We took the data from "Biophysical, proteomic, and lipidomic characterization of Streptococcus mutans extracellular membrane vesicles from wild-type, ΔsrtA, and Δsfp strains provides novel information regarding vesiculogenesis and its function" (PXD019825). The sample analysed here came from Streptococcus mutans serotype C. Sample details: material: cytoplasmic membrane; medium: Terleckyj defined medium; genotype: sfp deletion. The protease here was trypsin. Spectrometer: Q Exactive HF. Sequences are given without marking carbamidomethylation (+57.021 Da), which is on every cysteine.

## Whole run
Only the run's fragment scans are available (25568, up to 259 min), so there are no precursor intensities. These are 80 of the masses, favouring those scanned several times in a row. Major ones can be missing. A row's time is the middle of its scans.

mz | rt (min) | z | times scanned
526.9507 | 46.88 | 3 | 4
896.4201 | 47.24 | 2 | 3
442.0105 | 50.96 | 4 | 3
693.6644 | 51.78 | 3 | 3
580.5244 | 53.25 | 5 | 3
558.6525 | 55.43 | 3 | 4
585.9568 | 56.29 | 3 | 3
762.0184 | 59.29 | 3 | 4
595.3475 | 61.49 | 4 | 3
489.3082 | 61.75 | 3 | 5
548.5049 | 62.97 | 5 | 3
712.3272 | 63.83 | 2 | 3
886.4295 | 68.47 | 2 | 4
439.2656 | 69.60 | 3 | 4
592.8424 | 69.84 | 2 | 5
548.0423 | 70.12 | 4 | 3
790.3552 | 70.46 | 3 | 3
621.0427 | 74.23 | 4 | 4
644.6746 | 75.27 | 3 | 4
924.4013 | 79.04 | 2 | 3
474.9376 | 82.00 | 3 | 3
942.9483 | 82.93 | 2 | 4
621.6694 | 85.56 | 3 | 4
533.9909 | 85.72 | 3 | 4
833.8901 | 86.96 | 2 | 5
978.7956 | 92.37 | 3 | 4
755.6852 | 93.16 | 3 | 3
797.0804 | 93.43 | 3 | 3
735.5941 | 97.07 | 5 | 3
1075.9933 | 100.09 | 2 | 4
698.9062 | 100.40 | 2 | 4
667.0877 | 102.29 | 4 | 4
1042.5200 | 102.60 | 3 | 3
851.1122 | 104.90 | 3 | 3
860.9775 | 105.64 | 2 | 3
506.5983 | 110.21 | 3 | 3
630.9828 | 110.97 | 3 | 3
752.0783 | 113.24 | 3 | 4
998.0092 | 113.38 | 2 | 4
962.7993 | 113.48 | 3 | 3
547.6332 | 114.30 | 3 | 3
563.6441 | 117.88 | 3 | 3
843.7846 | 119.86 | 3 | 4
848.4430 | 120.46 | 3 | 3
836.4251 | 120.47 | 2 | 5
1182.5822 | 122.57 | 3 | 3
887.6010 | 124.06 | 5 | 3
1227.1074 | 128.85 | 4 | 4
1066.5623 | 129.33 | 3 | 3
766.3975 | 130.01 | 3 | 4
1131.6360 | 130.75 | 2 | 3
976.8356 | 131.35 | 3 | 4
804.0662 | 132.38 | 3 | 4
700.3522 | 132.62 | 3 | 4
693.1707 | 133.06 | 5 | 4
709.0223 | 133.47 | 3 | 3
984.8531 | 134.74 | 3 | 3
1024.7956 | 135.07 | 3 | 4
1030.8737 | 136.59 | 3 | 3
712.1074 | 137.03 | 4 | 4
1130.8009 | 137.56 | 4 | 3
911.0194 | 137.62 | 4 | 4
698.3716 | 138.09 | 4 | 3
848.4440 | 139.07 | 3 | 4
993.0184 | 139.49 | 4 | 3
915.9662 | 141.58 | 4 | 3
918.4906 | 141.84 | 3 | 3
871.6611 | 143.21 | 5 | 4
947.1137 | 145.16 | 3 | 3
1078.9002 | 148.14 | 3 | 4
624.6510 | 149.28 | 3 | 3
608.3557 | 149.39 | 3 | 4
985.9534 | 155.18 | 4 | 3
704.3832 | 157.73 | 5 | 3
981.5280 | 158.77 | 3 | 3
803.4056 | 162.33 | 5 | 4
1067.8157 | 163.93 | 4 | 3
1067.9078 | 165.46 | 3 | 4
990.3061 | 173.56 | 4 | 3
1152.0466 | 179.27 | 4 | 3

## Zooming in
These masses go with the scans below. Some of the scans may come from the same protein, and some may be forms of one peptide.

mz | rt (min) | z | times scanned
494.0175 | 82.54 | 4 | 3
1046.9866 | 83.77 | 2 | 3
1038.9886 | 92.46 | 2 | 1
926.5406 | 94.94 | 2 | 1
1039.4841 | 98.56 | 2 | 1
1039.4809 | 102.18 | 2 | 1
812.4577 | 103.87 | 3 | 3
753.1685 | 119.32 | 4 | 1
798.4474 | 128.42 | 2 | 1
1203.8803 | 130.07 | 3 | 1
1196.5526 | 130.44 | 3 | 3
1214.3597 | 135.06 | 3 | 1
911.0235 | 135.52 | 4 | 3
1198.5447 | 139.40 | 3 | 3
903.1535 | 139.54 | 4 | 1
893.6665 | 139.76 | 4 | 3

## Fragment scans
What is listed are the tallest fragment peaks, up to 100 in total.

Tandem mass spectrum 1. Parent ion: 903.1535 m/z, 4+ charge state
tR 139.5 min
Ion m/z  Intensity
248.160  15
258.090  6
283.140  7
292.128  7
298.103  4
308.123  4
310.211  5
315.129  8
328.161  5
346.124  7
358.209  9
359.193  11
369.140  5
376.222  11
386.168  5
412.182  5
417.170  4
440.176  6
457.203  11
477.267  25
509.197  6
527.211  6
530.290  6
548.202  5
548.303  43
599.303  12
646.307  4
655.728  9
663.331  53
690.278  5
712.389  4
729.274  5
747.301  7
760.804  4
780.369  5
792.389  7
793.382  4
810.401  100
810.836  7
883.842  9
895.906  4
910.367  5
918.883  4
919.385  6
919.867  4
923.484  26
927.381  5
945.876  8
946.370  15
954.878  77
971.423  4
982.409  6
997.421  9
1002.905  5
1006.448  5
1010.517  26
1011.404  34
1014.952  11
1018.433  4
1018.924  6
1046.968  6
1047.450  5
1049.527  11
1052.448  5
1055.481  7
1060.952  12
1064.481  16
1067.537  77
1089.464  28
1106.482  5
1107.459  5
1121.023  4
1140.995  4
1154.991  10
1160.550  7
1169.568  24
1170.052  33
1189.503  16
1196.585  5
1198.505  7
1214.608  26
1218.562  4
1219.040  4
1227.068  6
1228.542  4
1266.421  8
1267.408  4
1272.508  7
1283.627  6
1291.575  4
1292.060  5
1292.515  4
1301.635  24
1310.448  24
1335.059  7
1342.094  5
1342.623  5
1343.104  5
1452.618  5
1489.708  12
Fragment ions: 248.160 -> y2; 376.222 -> y3; 477.267 -> y4; 548.303 -> y5; 663.331 -> y6; 810.401 -> y7; 923.484 -> y8; 1010.517 -> y9; 1067.537 -> y10; 1214.608 -> y11; 1301.635 -> y12; 1489.708 -> y14; 971.423 -> y18^2; 1014.952 -> y19^2; 1064.481 -> y20^2; 1121.023 -> y21^2; 1227.068 -> y23^2; 1291.575 -> y24^2; 1342.094 -> y25^2; 328.161 -> b4; 457.203 -> b5; 927.381 -> b9; 1272.508 -> b12; 358.209 -> y3-H2O; 359.193 -> y3-NH3; 530.290 -> y5-H2O; 646.307 -> y6-NH3; 792.389 -> y7-H2O; 793.382 -> y7-NH3; 1049.527 -> y10-H2O; 1196.585 -> y11-H2O; 1283.627 -> y12-H2O; 1006.448 -> y19-NH3^2; 1055.481 -> y20-H2O^2; 1160.550 -> y22-H2O^2; 1218.562 -> y23-NH3^2; 440.176 -> b5-NH3; 527.211 -> b6-NH3; 690.278 -> b7-NH3; 747.301 -> b8-NH3; 910.367 -> b9-NH3; 1011.404 -> b10-NH3; 292.128 -> internal SFG; 308.123 -> internal SYG; 310.211 -> internal PIV; 315.129 -> internal ANE; 346.124 -> internal TED; 386.168 -> internal AANE
First choice: AAANESYGYTEDPIVSSDIVGMSFGSLFDATQTK with a calcium ion in place of two protons (+37.947 Da); the site is not settled
Estimated confidence: 0.90

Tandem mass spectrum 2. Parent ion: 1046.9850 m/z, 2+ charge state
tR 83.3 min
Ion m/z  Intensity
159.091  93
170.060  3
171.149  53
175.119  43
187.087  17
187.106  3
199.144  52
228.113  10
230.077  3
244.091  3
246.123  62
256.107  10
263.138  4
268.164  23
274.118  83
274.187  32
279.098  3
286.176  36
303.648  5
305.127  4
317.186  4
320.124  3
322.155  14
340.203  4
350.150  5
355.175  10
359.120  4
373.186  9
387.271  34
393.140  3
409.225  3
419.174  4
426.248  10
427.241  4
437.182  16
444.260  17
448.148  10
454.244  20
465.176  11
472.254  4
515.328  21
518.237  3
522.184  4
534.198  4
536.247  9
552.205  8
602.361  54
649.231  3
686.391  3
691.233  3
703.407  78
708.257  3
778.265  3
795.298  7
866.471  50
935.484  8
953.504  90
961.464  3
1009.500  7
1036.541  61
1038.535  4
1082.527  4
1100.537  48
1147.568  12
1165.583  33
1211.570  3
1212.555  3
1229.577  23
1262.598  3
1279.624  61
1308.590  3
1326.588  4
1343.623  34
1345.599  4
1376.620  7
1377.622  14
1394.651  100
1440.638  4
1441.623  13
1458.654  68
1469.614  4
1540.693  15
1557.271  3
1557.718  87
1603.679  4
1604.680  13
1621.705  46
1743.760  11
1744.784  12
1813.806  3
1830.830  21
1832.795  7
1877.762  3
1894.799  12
Fragment ions: 175.119 -> y1; 274.187 -> y2; 387.271 -> y3; 515.328 -> y4; 602.361 -> y5; 703.407 -> y6; 866.471 -> y7; 953.504 -> y8; 1100.537 -> y9; 1229.577 -> y10; 1343.623 -> y11; 1458.654 -> y12; 1621.705 -> y13; 199.144 -> b2; 286.176 -> b3; 472.254 -> b4; 935.484 -> y8-H2O; 1036.541 -> y9-CH4SO; 1082.527 -> y9-H2O; 1165.583 -> y10-CH4SO; 1211.570 -> y10-H2O; 1212.555 -> y10-NH3; 1279.624 -> y11-CH4SO; 1326.588 -> y11-NH3; 1394.651 -> y12-CH4SO; 1440.638 -> y12-H2O; 1441.623 -> y12-NH3; 1557.718 -> y13-CH4SO; 1604.680 -> y13-NH3; 1830.830 -> y15-CH4SO; 268.164 -> b3-H2O; 454.244 -> b4-H2O; 171.149 -> a2; 444.260 -> a4; 187.106 -> internal VS; 230.077 -> internal DN; 244.091 -> internal NE; 246.123 -> internal SW-CO; 256.107 -> internal SW-H2O; 274.118 -> internal SW; 279.098 -> internal YD; 322.155 -> internal WY-CO; 350.150 -> internal WY; 355.175 -> internal VSW-H2O; 359.120 -> internal DNE; 373.186 -> internal VSW; 393.140 -> internal YDN; 437.182 -> internal SWY; 465.176 -> internal WYD; 522.184 -> internal YDNE; 536.247 -> internal VSWY; 552.205 -> internal SWYD; 159.091 -> immonium W
First choice: VVSWYDNEM(ox)SYTSQLVR
Estimated confidence: 0.99

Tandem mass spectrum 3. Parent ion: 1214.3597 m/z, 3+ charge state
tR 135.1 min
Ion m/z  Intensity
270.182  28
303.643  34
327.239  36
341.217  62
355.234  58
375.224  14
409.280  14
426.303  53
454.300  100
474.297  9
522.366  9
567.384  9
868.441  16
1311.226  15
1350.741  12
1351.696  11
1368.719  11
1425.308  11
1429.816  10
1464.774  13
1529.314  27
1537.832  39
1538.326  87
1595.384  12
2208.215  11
Fragment ions: 375.224 -> y3; 474.297 -> y4; 2208.215 -> y22; 1311.226 -> y26^2; 1537.832 -> y30^2; 355.234 -> b4; 454.300 -> b5; 567.384 -> b6; 1529.314 -> y30-NH3^2; 327.239 -> a4; 426.303 -> a5; 270.182 -> internal GLV; 1538.326 -> y30^2 13C
First choice: AIGLVIPELNGKLDGAAQ(deam)RVPVPTGSVTELVAVLDK
Estimated confidence: 0.30
Other contenders: AIGLVIPELN(deam)GKLDGAAQRVPVPTGSVTELVAVLDK (prob. 0.15); anything else (prob. 0.55)
The doubt is over which residue is modified.

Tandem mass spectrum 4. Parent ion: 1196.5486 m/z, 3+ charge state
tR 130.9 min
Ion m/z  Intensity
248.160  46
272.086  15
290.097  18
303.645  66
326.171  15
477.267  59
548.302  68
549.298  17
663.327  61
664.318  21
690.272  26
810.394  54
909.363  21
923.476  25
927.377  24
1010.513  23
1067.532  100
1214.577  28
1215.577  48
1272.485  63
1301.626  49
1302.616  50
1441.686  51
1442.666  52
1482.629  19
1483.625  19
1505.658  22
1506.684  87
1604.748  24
Against scan 1, this peptide measures about 21.96 Da lighter. The peaks in common include scan 1's y4, y5, y6, y7, y8, y9, y10 and y12.
Fragment ions: 248.160 -> y2; 477.267 -> y4; 548.302 -> y5; 663.327 -> y6; 810.394 -> y7; 923.476 -> y8; 1010.513 -> y9; 1067.532 -> y10; 1301.626 -> y12; 1604.748 -> y15; 927.377 -> b9; 1272.485 -> b12; 1482.629 -> b14; 1441.686 -> y14-CH4SO; 690.272 -> b7-NH3; 909.363 -> b9-H2O; 272.086 -> internal SSD-H2O; 290.097 -> internal SSD; 326.171 -> internal DPI; 1483.625 -> b14 13C
First choice: AAANESYGYTEDPIVSSDIVGM(ox)SFGSLFDATQTK
Estimated confidence: 0.90

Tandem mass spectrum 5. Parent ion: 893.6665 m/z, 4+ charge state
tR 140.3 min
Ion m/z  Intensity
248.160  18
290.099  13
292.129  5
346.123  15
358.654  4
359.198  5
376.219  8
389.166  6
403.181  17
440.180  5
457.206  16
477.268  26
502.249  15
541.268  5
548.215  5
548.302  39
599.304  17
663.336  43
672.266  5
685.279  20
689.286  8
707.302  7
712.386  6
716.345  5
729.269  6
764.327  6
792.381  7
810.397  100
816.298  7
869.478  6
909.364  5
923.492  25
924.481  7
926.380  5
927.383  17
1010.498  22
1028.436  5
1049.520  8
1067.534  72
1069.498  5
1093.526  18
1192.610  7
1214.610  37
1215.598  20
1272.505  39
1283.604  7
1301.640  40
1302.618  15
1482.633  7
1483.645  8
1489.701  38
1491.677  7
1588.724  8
Against scan 4, this peptide measures about 15.99 Da lighter. Shared peaks include scan 4's y4, y5, y6, y7, y8, y9, y10 and y12.
Fragment ions: 248.160 -> y2; 376.219 -> y3; 477.268 -> y4; 548.302 -> y5; 663.336 -> y6; 810.397 -> y7; 923.492 -> y8; 1010.498 -> y9; 1067.534 -> y10; 1214.610 -> y11; 1301.640 -> y12; 1489.701 -> y14; 457.206 -> b5; 707.302 -> b7; 764.327 -> b8; 927.383 -> b9; 1028.436 -> b10; 1272.505 -> b12; 1482.633 -> b14; 359.198 -> y3-NH3; 792.381 -> y7-H2O; 1049.520 -> y10-H2O; 599.304 -> y11-NH3^2; 1283.604 -> y12-H2O; 1093.526 -> y21-NH3^2; 440.180 -> b5-NH3; 689.286 -> b7-H2O; 909.364 -> b9-H2O; 290.099 -> internal SSD; 292.129 -> internal SFG; 346.123 -> internal TED; 389.166 -> internal VSSD; 403.181 -> internal SSDI; 1483.645 -> b14 13C
First choice: AAANESYGYTEDPIVSSDIVGMSFGSLFDATQTK
Estimated confidence: 0.99

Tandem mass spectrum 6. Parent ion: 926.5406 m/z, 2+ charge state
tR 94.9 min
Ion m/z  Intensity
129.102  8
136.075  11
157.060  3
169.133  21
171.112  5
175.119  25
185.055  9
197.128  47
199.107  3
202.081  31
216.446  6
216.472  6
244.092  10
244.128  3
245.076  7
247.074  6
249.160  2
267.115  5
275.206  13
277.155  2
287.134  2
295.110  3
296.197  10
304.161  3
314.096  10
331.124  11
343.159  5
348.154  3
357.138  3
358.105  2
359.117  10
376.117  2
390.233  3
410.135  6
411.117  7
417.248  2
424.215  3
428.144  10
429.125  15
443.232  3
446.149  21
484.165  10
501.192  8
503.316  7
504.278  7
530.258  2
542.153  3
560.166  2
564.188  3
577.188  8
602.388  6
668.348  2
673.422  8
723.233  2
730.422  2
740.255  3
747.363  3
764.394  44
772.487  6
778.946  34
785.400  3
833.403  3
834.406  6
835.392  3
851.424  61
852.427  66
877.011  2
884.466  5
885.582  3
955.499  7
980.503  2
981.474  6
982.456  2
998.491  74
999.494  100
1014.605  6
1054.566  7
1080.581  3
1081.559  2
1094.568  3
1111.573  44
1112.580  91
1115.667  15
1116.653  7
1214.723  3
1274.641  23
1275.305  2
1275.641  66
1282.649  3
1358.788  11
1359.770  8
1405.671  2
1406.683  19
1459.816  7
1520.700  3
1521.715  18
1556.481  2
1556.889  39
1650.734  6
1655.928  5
Fragment ions: 275.206 -> y2; 390.233 -> y3; 503.316 -> y4; 602.388 -> y5; 673.422 -> y6; 772.487 -> y7; 885.582 -> y8; 1014.605 -> y9; 1115.667 -> y10; 1214.723 -> y11; 1358.788 -> y13; 1459.816 -> y14; 730.422 -> y14^2; 1556.889 -> y15; 778.946 -> y15^2; 1655.928 -> y16; 877.011 -> y17^2; 197.128 -> b2; 296.197 -> b3; 1080.581 -> b11; 129.102 -> y1-H2O; 169.133 -> a2
First choice: VPVPTGSVTELVAVLDKK
Estimated confidence: 0.99

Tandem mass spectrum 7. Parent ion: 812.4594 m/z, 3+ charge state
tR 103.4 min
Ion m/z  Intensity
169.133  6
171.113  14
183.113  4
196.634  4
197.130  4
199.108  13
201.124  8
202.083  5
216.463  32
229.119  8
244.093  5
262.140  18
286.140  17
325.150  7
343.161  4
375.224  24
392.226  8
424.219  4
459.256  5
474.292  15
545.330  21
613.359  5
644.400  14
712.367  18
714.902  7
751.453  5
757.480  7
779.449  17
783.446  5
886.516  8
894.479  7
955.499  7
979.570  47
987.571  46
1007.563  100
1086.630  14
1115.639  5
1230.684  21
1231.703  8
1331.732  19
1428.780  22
Fragment ions: 262.140 -> y2; 375.224 -> y3; 474.292 -> y4; 545.330 -> y5; 644.400 -> y6; 757.480 -> y7; 886.516 -> y8; 987.571 -> y9; 1086.630 -> y10; 1230.684 -> y12; 1331.732 -> y13; 1428.780 -> y14; 714.902 -> y14^2; 229.119 -> b2; 286.140 -> b3; 712.367 -> b7; 1007.563 -> b10; 201.124 -> a2; 979.570 -> a10; 169.133 -> internal VP-CO; 171.113 -> internal VA; 197.130 -> internal VP; 199.108 -> internal PT; 244.093 -> internal DGA; 343.161 -> internal PTGS
First choice: LDGAAQRVPVPTGSVTELVAVLDK
Estimated confidence: 0.90

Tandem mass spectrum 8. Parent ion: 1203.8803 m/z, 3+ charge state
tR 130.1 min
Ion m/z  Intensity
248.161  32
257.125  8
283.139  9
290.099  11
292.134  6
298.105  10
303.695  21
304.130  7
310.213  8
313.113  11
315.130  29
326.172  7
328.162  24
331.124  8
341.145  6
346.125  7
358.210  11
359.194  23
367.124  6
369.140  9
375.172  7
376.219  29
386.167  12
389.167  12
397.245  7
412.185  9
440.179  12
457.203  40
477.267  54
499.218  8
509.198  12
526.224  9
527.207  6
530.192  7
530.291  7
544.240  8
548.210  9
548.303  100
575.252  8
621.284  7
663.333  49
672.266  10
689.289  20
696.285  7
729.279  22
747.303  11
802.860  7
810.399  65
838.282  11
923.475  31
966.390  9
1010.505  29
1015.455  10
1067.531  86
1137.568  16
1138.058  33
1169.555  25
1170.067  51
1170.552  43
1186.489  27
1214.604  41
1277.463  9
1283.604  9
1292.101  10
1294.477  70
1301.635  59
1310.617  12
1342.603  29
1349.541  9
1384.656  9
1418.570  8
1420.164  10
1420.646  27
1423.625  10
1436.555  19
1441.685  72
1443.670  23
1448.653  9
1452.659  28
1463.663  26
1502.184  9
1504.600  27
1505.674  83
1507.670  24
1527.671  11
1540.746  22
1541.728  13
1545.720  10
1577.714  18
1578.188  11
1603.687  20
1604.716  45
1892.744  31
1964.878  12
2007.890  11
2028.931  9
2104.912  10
Relative to scan 4, this peptide measures about 22.00 Da heavier. Recurring here: that scan's y4, y5, y6, y7, y8, y9, y10 and y12. Shifted by that mass: that scan's b12 to 1294.477, b14 to 1504.600.
Fragment ions: 248.161 -> y2; 376.219 -> y3; 477.267 -> y4; 548.303 -> y5; 663.333 -> y6; 810.399 -> y7; 923.475 -> y8; 1010.505 -> y9; 1067.531 -> y10; 1214.604 -> y11; 1301.635 -> y12; 1448.653 -> y13; 1505.674 -> y14; 328.162 -> b4; 457.203 -> b5; 544.240 -> b6; 1294.477 -> b12; 1504.600 -> b14; 1603.687 -> b15; 1892.744 -> b18; 2104.912 -> b20; 358.210 -> y3-H2O; 359.194 -> y3-NH3; 530.291 -> y5-H2O; 1283.604 -> y12-H2O; 1441.685 -> y14-CH4SO; 1443.670 -> y27-NH3^2; 440.179 -> b5-NH3; 526.224 -> b6-H2O; 527.207 -> b6-NH3; 689.289 -> b7-H2O; 747.303 -> b8-NH3; 1277.463 -> b12-NH3; 257.125 -> internal AAN; 290.099 -> internal SSD; 304.130 -> internal VGM(ox); 310.213 -> internal PIV; 313.113 -> internal NES-H2O; 315.130 -> internal ANE; 326.172 -> internal DPI; 331.124 -> internal NES; 386.167 -> internal AANE; 389.167 -> internal VSSD; 397.245 -> internal PIVS
First choice: AAANESYGYTEDPIVSSDIVGM(ox)SFGSLFDATQTK and a sodium ion in place of a proton (+21.982 Da), position not fixed by the fragments
Estimated confidence: 0.90

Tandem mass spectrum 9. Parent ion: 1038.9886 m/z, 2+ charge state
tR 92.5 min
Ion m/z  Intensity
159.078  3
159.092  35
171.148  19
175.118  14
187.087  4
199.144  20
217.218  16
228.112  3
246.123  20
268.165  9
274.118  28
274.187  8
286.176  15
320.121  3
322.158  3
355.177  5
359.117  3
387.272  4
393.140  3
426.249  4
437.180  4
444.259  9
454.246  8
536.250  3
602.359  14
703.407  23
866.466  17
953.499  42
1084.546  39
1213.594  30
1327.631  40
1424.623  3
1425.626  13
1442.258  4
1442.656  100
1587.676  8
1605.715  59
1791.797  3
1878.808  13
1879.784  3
Relative to scan 2, this peptide measures about 15.99 Da lighter. Shared peaks include scan 2's b3, y1, y2, y3, y5, y6, y7 and y8. Shifted by that mass: scan 2's y9 to 1084.546, y10 to 1213.594, y11 to 1327.631, y12 to 1442.656, y13 to 1605.715.
Fragment ions: 175.118 -> y1; 274.187 -> y2; 387.272 -> y3; 602.359 -> y5; 703.407 -> y6; 866.466 -> y7; 953.499 -> y8; 1084.546 -> y9; 1213.594 -> y10; 1327.631 -> y11; 1442.656 -> y12; 1605.715 -> y13; 1791.797 -> y14; 1878.808 -> y15; 199.144 -> b2; 286.176 -> b3; 1425.626 -> y12-NH3; 268.165 -> b3-H2O; 454.246 -> b4-H2O; 171.148 -> a2; 246.123 -> internal SW-CO; 274.118 -> internal SW; 359.117 -> internal DNE; 393.140 -> internal YDN; 437.180 -> internal SWY; 536.250 -> internal VSWY; 159.092 -> immonium W
First choice: VVSWYDNEMSYTSQLVR
Estimated confidence: 0.99

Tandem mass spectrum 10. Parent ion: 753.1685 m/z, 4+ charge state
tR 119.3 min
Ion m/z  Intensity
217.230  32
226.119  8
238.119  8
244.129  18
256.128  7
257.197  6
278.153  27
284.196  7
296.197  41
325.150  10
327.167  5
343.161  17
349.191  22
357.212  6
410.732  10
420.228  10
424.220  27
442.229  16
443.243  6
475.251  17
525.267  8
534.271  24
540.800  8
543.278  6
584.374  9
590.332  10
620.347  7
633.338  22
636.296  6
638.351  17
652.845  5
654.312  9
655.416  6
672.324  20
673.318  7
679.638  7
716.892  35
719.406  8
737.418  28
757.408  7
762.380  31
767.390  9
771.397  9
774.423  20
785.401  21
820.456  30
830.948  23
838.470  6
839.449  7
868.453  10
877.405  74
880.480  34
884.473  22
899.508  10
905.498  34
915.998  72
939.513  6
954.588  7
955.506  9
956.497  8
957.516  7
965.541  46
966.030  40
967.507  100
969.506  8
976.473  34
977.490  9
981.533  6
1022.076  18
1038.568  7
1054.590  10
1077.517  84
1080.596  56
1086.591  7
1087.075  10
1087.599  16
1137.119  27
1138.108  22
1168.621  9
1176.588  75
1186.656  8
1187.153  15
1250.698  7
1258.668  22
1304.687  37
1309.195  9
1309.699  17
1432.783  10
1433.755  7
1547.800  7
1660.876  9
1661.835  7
Against scan 6, this peptide measures about 1157.58 Da heavier. The peaks in common include scan 6's b3 and b11. Moved by the same mass, divided by the ion's charge: that scan's y2 to 1432.783 (y13 here), y3 to 1547.800 (y14 here), y4 to 1660.876 (y15 here), y14^2 to 1309.195 (y25^2 here).
Fragment ions: 278.153 -> y2; 349.191 -> y3; 420.228 -> y4; 534.271 -> y5; 633.338 -> y6; 762.380 -> y7; 877.405 -> y8; 976.473 -> y9; 1077.517 -> y10; 1176.588 -> y11; 1304.687 -> y12; 652.845 -> y12^2; 1432.783 -> y13; 716.892 -> y13^2; 1547.800 -> y14; 1660.876 -> y15; 830.948 -> y15^2; 880.480 -> y16^2; 915.998 -> y17^2; 965.541 -> y18^2; 1022.076 -> y19^2; 1086.591 -> y20^2; 1137.119 -> y21^2; 1186.656 -> y22^2; 820.456 -> y23^3; 1258.668 -> y24^2; 839.449 -> y24^3; 1309.195 -> y25^2; 905.498 -> y26^3; 296.197 -> b3; 638.351 -> b7; 737.418 -> b8; 838.470 -> b9; 967.507 -> b10; 1080.596 -> b11; 1250.698 -> b13; 620.347 -> b7-H2O; 719.406 -> b8-H2O; 939.513 -> a10; 238.119 -> internal PTG-H2O; 244.129 -> internal DK; 256.128 -> internal PTG; 257.197 -> internal KK; 284.196 -> internal LVA; 325.150 -> internal EVN-H2O; 343.161 -> internal EVN; 357.212 -> internal LDK; 442.229 -> internal PTGSV; 543.278 -> internal PTGSVT; 1187.153 -> y22^2 13C; 1309.699 -> y25^2 13C
First choice: VPVPTGSVTELVAVLDKKVTVDEVNAAMK
Estimated confidence: 0.98

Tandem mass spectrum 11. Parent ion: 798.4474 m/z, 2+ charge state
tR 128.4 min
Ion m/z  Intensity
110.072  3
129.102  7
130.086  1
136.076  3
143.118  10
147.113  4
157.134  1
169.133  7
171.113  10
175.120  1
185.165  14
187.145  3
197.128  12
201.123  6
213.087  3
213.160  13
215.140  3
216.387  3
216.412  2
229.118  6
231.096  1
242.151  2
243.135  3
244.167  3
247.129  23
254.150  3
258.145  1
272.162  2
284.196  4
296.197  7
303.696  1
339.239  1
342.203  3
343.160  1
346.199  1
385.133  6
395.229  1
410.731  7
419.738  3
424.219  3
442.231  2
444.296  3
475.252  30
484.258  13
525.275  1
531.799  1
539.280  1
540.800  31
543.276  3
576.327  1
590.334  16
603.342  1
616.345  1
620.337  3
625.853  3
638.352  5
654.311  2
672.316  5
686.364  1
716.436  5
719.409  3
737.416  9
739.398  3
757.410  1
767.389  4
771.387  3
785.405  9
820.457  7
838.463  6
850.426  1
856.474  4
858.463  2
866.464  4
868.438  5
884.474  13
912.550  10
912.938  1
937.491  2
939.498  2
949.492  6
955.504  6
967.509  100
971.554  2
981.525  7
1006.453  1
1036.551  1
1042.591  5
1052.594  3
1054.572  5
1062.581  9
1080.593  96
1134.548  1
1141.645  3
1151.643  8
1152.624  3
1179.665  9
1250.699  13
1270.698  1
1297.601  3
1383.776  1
Relative to scan 6, the neutral mass is about 256.19 Da lighter. Shared peaks include scan 6's b2, b3 and b11. Shifted by that mass: that scan's y4 to 247.129 (y2 here), y5 to 346.199 (y3 here).
Fragment ions: 247.129 -> y2; 346.199 -> y3; 197.128 -> b2; 296.197 -> b3; 638.352 -> b7; 737.416 -> b8; 838.463 -> b9; 967.509 -> b10; 1080.593 -> b11; 1179.665 -> b12; 1250.699 -> b13; 229.118 -> y2-H2O; 620.337 -> b7-H2O; 719.409 -> b8-H2O; 820.457 -> b9-H2O; 949.492 -> b10-H2O; 1062.581 -> b11-H2O; 169.133 -> a2; 1052.594 -> a11; 143.118 -> internal VA-CO; 171.113 -> internal VA; 185.165 -> internal LV-CO; 201.123 -> internal VT; 213.087 -> internal TE-H2O; 213.160 -> internal LV; 215.140 -> internal EL-CO; 231.096 -> internal TE; 243.135 -> internal EL; 284.196 -> internal LVA; 342.203 -> internal ELV; 343.160 -> internal PTGS; 395.229 -> internal PVPT; 442.231 -> internal PTGSV; 539.280 -> internal PVPTGS; 543.276 -> internal PTGSVT
First choice: VPVPTGSVTELVAVLD
Estimated confidence: 0.98

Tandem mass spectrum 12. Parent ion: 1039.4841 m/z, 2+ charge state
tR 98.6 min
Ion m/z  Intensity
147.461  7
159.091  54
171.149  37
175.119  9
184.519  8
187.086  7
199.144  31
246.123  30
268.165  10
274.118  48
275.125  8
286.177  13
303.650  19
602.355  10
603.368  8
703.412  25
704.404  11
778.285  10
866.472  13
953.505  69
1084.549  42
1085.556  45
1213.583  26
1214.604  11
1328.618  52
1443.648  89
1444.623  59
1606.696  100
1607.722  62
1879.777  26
Against scan 9, this peptide measures about 0.99 Da heavier. Shared peaks include scan 9's b3, y1, y5, y6, y7, y8, y9 and y10. Shifted by that mass: scan 9's y11 to 1328.618, y12 to 1443.648, y13 to 1606.696.
Fragment ions: 175.119 -> y1; 602.355 -> y5; 703.412 -> y6; 866.472 -> y7; 953.505 -> y8; 1084.549 -> y9; 1213.583 -> y10; 1328.618 -> y11; 1443.648 -> y12; 1606.696 -> y13; 199.144 -> b2; 286.177 -> b3; 268.165 -> b3-H2O; 171.149 -> a2; 246.123 -> internal SW-CO; 274.118 -> internal SW; 159.091 -> immonium W; 1085.556 -> y9 13C
First choice: VVSWYDN(deam)EMSYTSQLVR
Estimated confidence: 0.99

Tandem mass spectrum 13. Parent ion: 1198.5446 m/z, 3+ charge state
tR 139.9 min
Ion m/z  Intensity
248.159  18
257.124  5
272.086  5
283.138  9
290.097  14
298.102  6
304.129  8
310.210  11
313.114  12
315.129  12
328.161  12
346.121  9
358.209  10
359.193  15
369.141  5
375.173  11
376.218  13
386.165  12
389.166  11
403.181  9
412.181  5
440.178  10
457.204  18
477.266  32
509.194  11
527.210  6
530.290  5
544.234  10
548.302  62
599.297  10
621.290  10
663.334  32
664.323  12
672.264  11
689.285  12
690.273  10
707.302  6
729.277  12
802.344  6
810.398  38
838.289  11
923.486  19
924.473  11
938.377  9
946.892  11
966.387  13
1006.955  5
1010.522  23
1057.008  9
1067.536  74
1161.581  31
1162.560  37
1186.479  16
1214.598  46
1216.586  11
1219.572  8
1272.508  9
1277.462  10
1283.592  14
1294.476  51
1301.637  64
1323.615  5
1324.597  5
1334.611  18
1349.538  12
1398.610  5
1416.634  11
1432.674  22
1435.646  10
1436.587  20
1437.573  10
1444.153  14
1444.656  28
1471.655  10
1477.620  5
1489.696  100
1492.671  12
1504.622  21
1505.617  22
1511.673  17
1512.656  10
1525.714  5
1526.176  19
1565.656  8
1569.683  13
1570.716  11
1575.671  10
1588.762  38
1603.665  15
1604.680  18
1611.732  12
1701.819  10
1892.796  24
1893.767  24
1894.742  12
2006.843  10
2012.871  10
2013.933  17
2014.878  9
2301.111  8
Compared with scan 8, this peptide measures about 16.01 Da lighter. The peaks in common include scan 8's y5, y6, y7, y8, y9, y10, y11 and y12. Shifted by that mass: that scan's y13 to 1432.674, y14 to 1489.696.
Fragment ions: 248.159 -> y2; 376.218 -> y3; 477.266 -> y4; 548.302 -> y5; 663.334 -> y6; 810.398 -> y7; 923.486 -> y8; 1010.522 -> y9; 1067.536 -> y10; 1214.598 -> y11; 1301.637 -> y12; 1432.674 -> y13; 1489.696 -> y14; 1588.762 -> y15; 1701.819 -> y16; 1283.592 -> y24^2; 1444.153 -> y27^2; 1525.714 -> y28^2; 328.161 -> b4; 457.204 -> b5; 544.234 -> b6; 707.302 -> b7; 1294.476 -> b12; 1504.622 -> b14; 1603.665 -> b15; 1892.796 -> b18; 358.209 -> y3-H2O; 359.193 -> y3-NH3; 530.290 -> y5-H2O; 599.297 -> y11-NH3^2; 1435.646 -> y27-NH3^2; 440.178 -> b5-NH3; 527.210 -> b6-NH3; 689.285 -> b7-H2O; 690.273 -> b7-NH3; 1277.462 -> b12-NH3; 257.124 -> internal AAN; 272.086 -> internal SSD-H2O; 290.097 -> internal SSD; 310.210 -> internal PIV; 315.129 -> internal ANE; 386.165 -> internal AANE; 389.166 -> internal VSSD; 403.181 -> internal SSDI; 1444.656 -> y27^2 13C; 1505.617 -> b14 13C; 1604.680 -> b15 13C
First choice: AAANESYGYTEDPIVSSDIVGMSFGSLFDATQTK and a sodium ion in place of a proton (+21.982 Da), position not fixed by the fragments
Estimated confidence: 0.90

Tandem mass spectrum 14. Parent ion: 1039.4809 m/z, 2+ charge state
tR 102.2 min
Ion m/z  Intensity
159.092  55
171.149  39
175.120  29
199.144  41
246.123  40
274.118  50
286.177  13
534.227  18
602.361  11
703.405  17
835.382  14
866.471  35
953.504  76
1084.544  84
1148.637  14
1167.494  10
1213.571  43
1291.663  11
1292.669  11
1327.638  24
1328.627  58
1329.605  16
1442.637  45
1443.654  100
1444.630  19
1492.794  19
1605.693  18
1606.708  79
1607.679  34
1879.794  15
Same precursor as scan 12, but 4 min later. Shared peaks include that scan's y6, y7, y8, y9, y10, y11, y12 and y13.
Fragment ions: 175.120 -> y1; 602.361 -> y5; 703.405 -> y6; 866.471 -> y7; 953.504 -> y8; 1084.544 -> y9; 1213.571 -> y10; 1328.627 -> y11; 1443.654 -> y12; 1606.708 -> y13; 1879.794 -> y15; 199.144 -> b2; 286.177 -> b3; 171.149 -> a2; 246.123 -> internal SW-CO; 274.118 -> internal SW; 159.092 -> immonium W
First choice: VVSWYDN(deam)EMSYTSQLVR
Estimated confidence: 0.98

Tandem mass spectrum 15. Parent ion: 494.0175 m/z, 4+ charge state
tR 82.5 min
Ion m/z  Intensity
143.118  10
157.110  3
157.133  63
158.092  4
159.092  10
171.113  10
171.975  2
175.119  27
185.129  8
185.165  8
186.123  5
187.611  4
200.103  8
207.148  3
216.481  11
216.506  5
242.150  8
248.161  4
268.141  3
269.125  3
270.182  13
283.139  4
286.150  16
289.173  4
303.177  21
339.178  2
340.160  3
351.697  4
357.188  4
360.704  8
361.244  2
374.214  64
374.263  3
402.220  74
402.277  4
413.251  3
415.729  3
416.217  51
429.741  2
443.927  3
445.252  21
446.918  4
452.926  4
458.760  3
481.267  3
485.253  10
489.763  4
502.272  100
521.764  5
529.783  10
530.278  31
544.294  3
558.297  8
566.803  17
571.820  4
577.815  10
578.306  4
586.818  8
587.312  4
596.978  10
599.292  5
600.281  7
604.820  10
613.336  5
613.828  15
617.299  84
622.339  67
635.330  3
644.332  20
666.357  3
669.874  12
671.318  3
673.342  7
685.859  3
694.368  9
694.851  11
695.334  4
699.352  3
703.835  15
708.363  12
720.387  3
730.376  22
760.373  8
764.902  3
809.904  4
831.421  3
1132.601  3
Fragment ions: 175.119 -> y1; 303.177 -> y2; 374.214 -> y3; 187.611 -> y3^2; 445.252 -> y4; 502.272 -> y5; 617.299 -> y6; 730.376 -> y7; 429.741 -> y8^2; 571.820 -> y11^2; 703.835 -> y13^2; 760.373 -> y14^2; 809.904 -> y15^2; 596.978 -> y17^3; 185.129 -> b2; 242.150 -> b3; 831.421 -> b8; 622.339 -> b12^2; 764.902 -> b15^2; 158.092 -> y1-NH3; 286.150 -> y2-NH3; 357.188 -> y3-NH3; 485.253 -> y5-NH3; 599.292 -> y6-H2O; 600.281 -> y6-NH3; 695.334 -> y13-NH3^2; 613.336 -> b12-H2O^2; 613.828 -> b12-NH3^2; 669.874 -> b13-H2O^2; 157.133 -> a2; 489.763 -> prec-NH3^4; 143.118 -> internal IG-CO; 171.113 -> internal IG; 186.123 -> internal GK; 200.103 -> internal AQ; 270.182 -> internal GLV; 413.251 -> internal LNGK
First choice: AIGLVIPELNGKLDGAAQR, carrying a calcium ion in place of two protons (+37.947 Da) at an undetermined site
Estimated confidence: 0.90

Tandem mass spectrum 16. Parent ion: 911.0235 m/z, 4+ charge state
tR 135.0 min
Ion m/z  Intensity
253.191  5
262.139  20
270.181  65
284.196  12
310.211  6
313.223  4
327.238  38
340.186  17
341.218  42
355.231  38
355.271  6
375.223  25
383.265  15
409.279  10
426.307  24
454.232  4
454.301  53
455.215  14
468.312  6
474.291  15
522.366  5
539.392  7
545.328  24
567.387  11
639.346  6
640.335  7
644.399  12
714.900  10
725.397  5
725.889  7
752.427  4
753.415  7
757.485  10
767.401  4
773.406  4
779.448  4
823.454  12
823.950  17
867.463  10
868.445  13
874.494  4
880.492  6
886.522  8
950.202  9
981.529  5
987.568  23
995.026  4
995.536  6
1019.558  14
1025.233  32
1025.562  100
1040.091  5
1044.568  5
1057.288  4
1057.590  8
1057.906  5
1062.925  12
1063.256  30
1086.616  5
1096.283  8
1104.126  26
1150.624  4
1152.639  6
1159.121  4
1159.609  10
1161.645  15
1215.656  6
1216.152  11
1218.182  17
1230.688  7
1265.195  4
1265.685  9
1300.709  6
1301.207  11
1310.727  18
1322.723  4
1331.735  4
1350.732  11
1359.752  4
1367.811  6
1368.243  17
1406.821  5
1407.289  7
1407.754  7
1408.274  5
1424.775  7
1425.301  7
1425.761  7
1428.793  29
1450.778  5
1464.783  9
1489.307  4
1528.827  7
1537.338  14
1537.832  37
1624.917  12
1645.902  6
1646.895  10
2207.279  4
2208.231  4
Against scan 7, the neutral mass is about 1205.71 Da heavier. The peaks in common include that scan's y6, y7, y8, y9, y12, y13, y14 and y14^2.
Fragment ions: 262.139 -> y2; 375.223 -> y3; 474.291 -> y4; 545.328 -> y5; 644.399 -> y6; 757.485 -> y7; 886.522 -> y8; 987.568 -> y9; 1230.688 -> y12; 1331.735 -> y13; 1428.793 -> y14; 714.900 -> y14^2; 1624.917 -> y16; 1040.091 -> y20^2; 2207.279 -> y22; 1104.126 -> y22^2; 1161.645 -> y23^2; 1218.182 -> y24^2; 1310.727 -> y26^2; 1368.243 -> y27^2; 1424.775 -> y28^2; 950.202 -> y28^3; 1489.307 -> y29^2; 1537.832 -> y30^2; 1025.562 -> y30^3; 1063.256 -> y31^3; 1096.283 -> y32^3; 355.231 -> b4; 454.301 -> b5; 567.387 -> b6; 1057.590 -> b21^2; 823.454 -> b25^3; 1152.639 -> y23-H2O^2; 1359.752 -> y27-NH3^2; 1528.827 -> y30-H2O^2; 327.238 -> a4; 426.307 -> a5; 539.392 -> a6; 270.181 -> internal GLV; 284.196 -> internal IGL; 310.211 -> internal VIP; 340.186 -> internal IPE; 383.265 -> internal IGLV; 455.215 -> internal PELN(deam)
First choice: AIGLVIPELN(deam)GKLDGAAQRVPVPTGSVTELVAVLDK
Estimated confidence: 0.90

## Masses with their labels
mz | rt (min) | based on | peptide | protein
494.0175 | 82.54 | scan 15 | AIGLVIPELNGKLDGAAQR and a calcium ion in place of two protons (+37.947 Da), position not fixed by the fragments | gapC
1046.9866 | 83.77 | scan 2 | VVSWYDNEM(ox)SYTSQLVR | gapC
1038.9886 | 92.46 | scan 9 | VVSWYDNEMSYTSQLVR | gapC
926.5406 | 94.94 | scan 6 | VPVPTGSVTELVAVLDKK | gapC
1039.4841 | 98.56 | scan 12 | VVSWYDN(deam)EMSYTSQLVR | gapC
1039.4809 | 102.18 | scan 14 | VVSWYDN(deam)EMSYTSQLVR | gapC
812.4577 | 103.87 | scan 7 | LDGAAQRVPVPTGSVTELVAVLDK | gapC
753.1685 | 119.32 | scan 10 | VPVPTGSVTELVAVLDKKVTVDEVNAAMK | gapC
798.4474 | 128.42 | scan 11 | VPVPTGSVTELVAVLD | gapC
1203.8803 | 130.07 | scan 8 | AAANESYGYTEDPIVSSDIVGM(ox)SFGSLFDATQTK and a sodium ion in place of a proton (+21.982 Da), position not fixed by the fragments | gapC
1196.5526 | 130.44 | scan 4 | AAANESYGYTEDPIVSSDIVGM(ox)SFGSLFDATQTK | gapC
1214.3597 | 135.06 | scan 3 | AIGLVIPELNGKLDGAAQ(deam)RVPVPTGSVTELVAVLDK (only a guess) | gapC, if the peptide is right
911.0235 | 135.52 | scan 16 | AIGLVIPELN(deam)GKLDGAAQRVPVPTGSVTELVAVLDK | gapC
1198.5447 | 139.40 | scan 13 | AAANESYGYTEDPIVSSDIVGMSFGSLFDATQTK with a sodium ion in place of a proton (+21.982 Da) (unlocalised) | gapC
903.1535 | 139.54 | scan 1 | AAANESYGYTEDPIVSSDIVGMSFGSLFDATQTK, carrying a calcium ion in place of two protons (+37.947 Da) at an undetermined site | gapC
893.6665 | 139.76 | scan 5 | AAANESYGYTEDPIVSSDIVGMSFGSLFDATQTK | gapC

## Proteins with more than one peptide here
- Scans 1, 2, 4, 5, 6, 7, 8, 9, 10, 11, 12, 13, 14, 15 and 16: 8 peptides of Glyceraldehyde-3-phosphate dehydrogenase (gapC, Q8DVV3). These scans cover residues 218-299 and 311-327 of its 337 residues. Scan 3 may belong here too.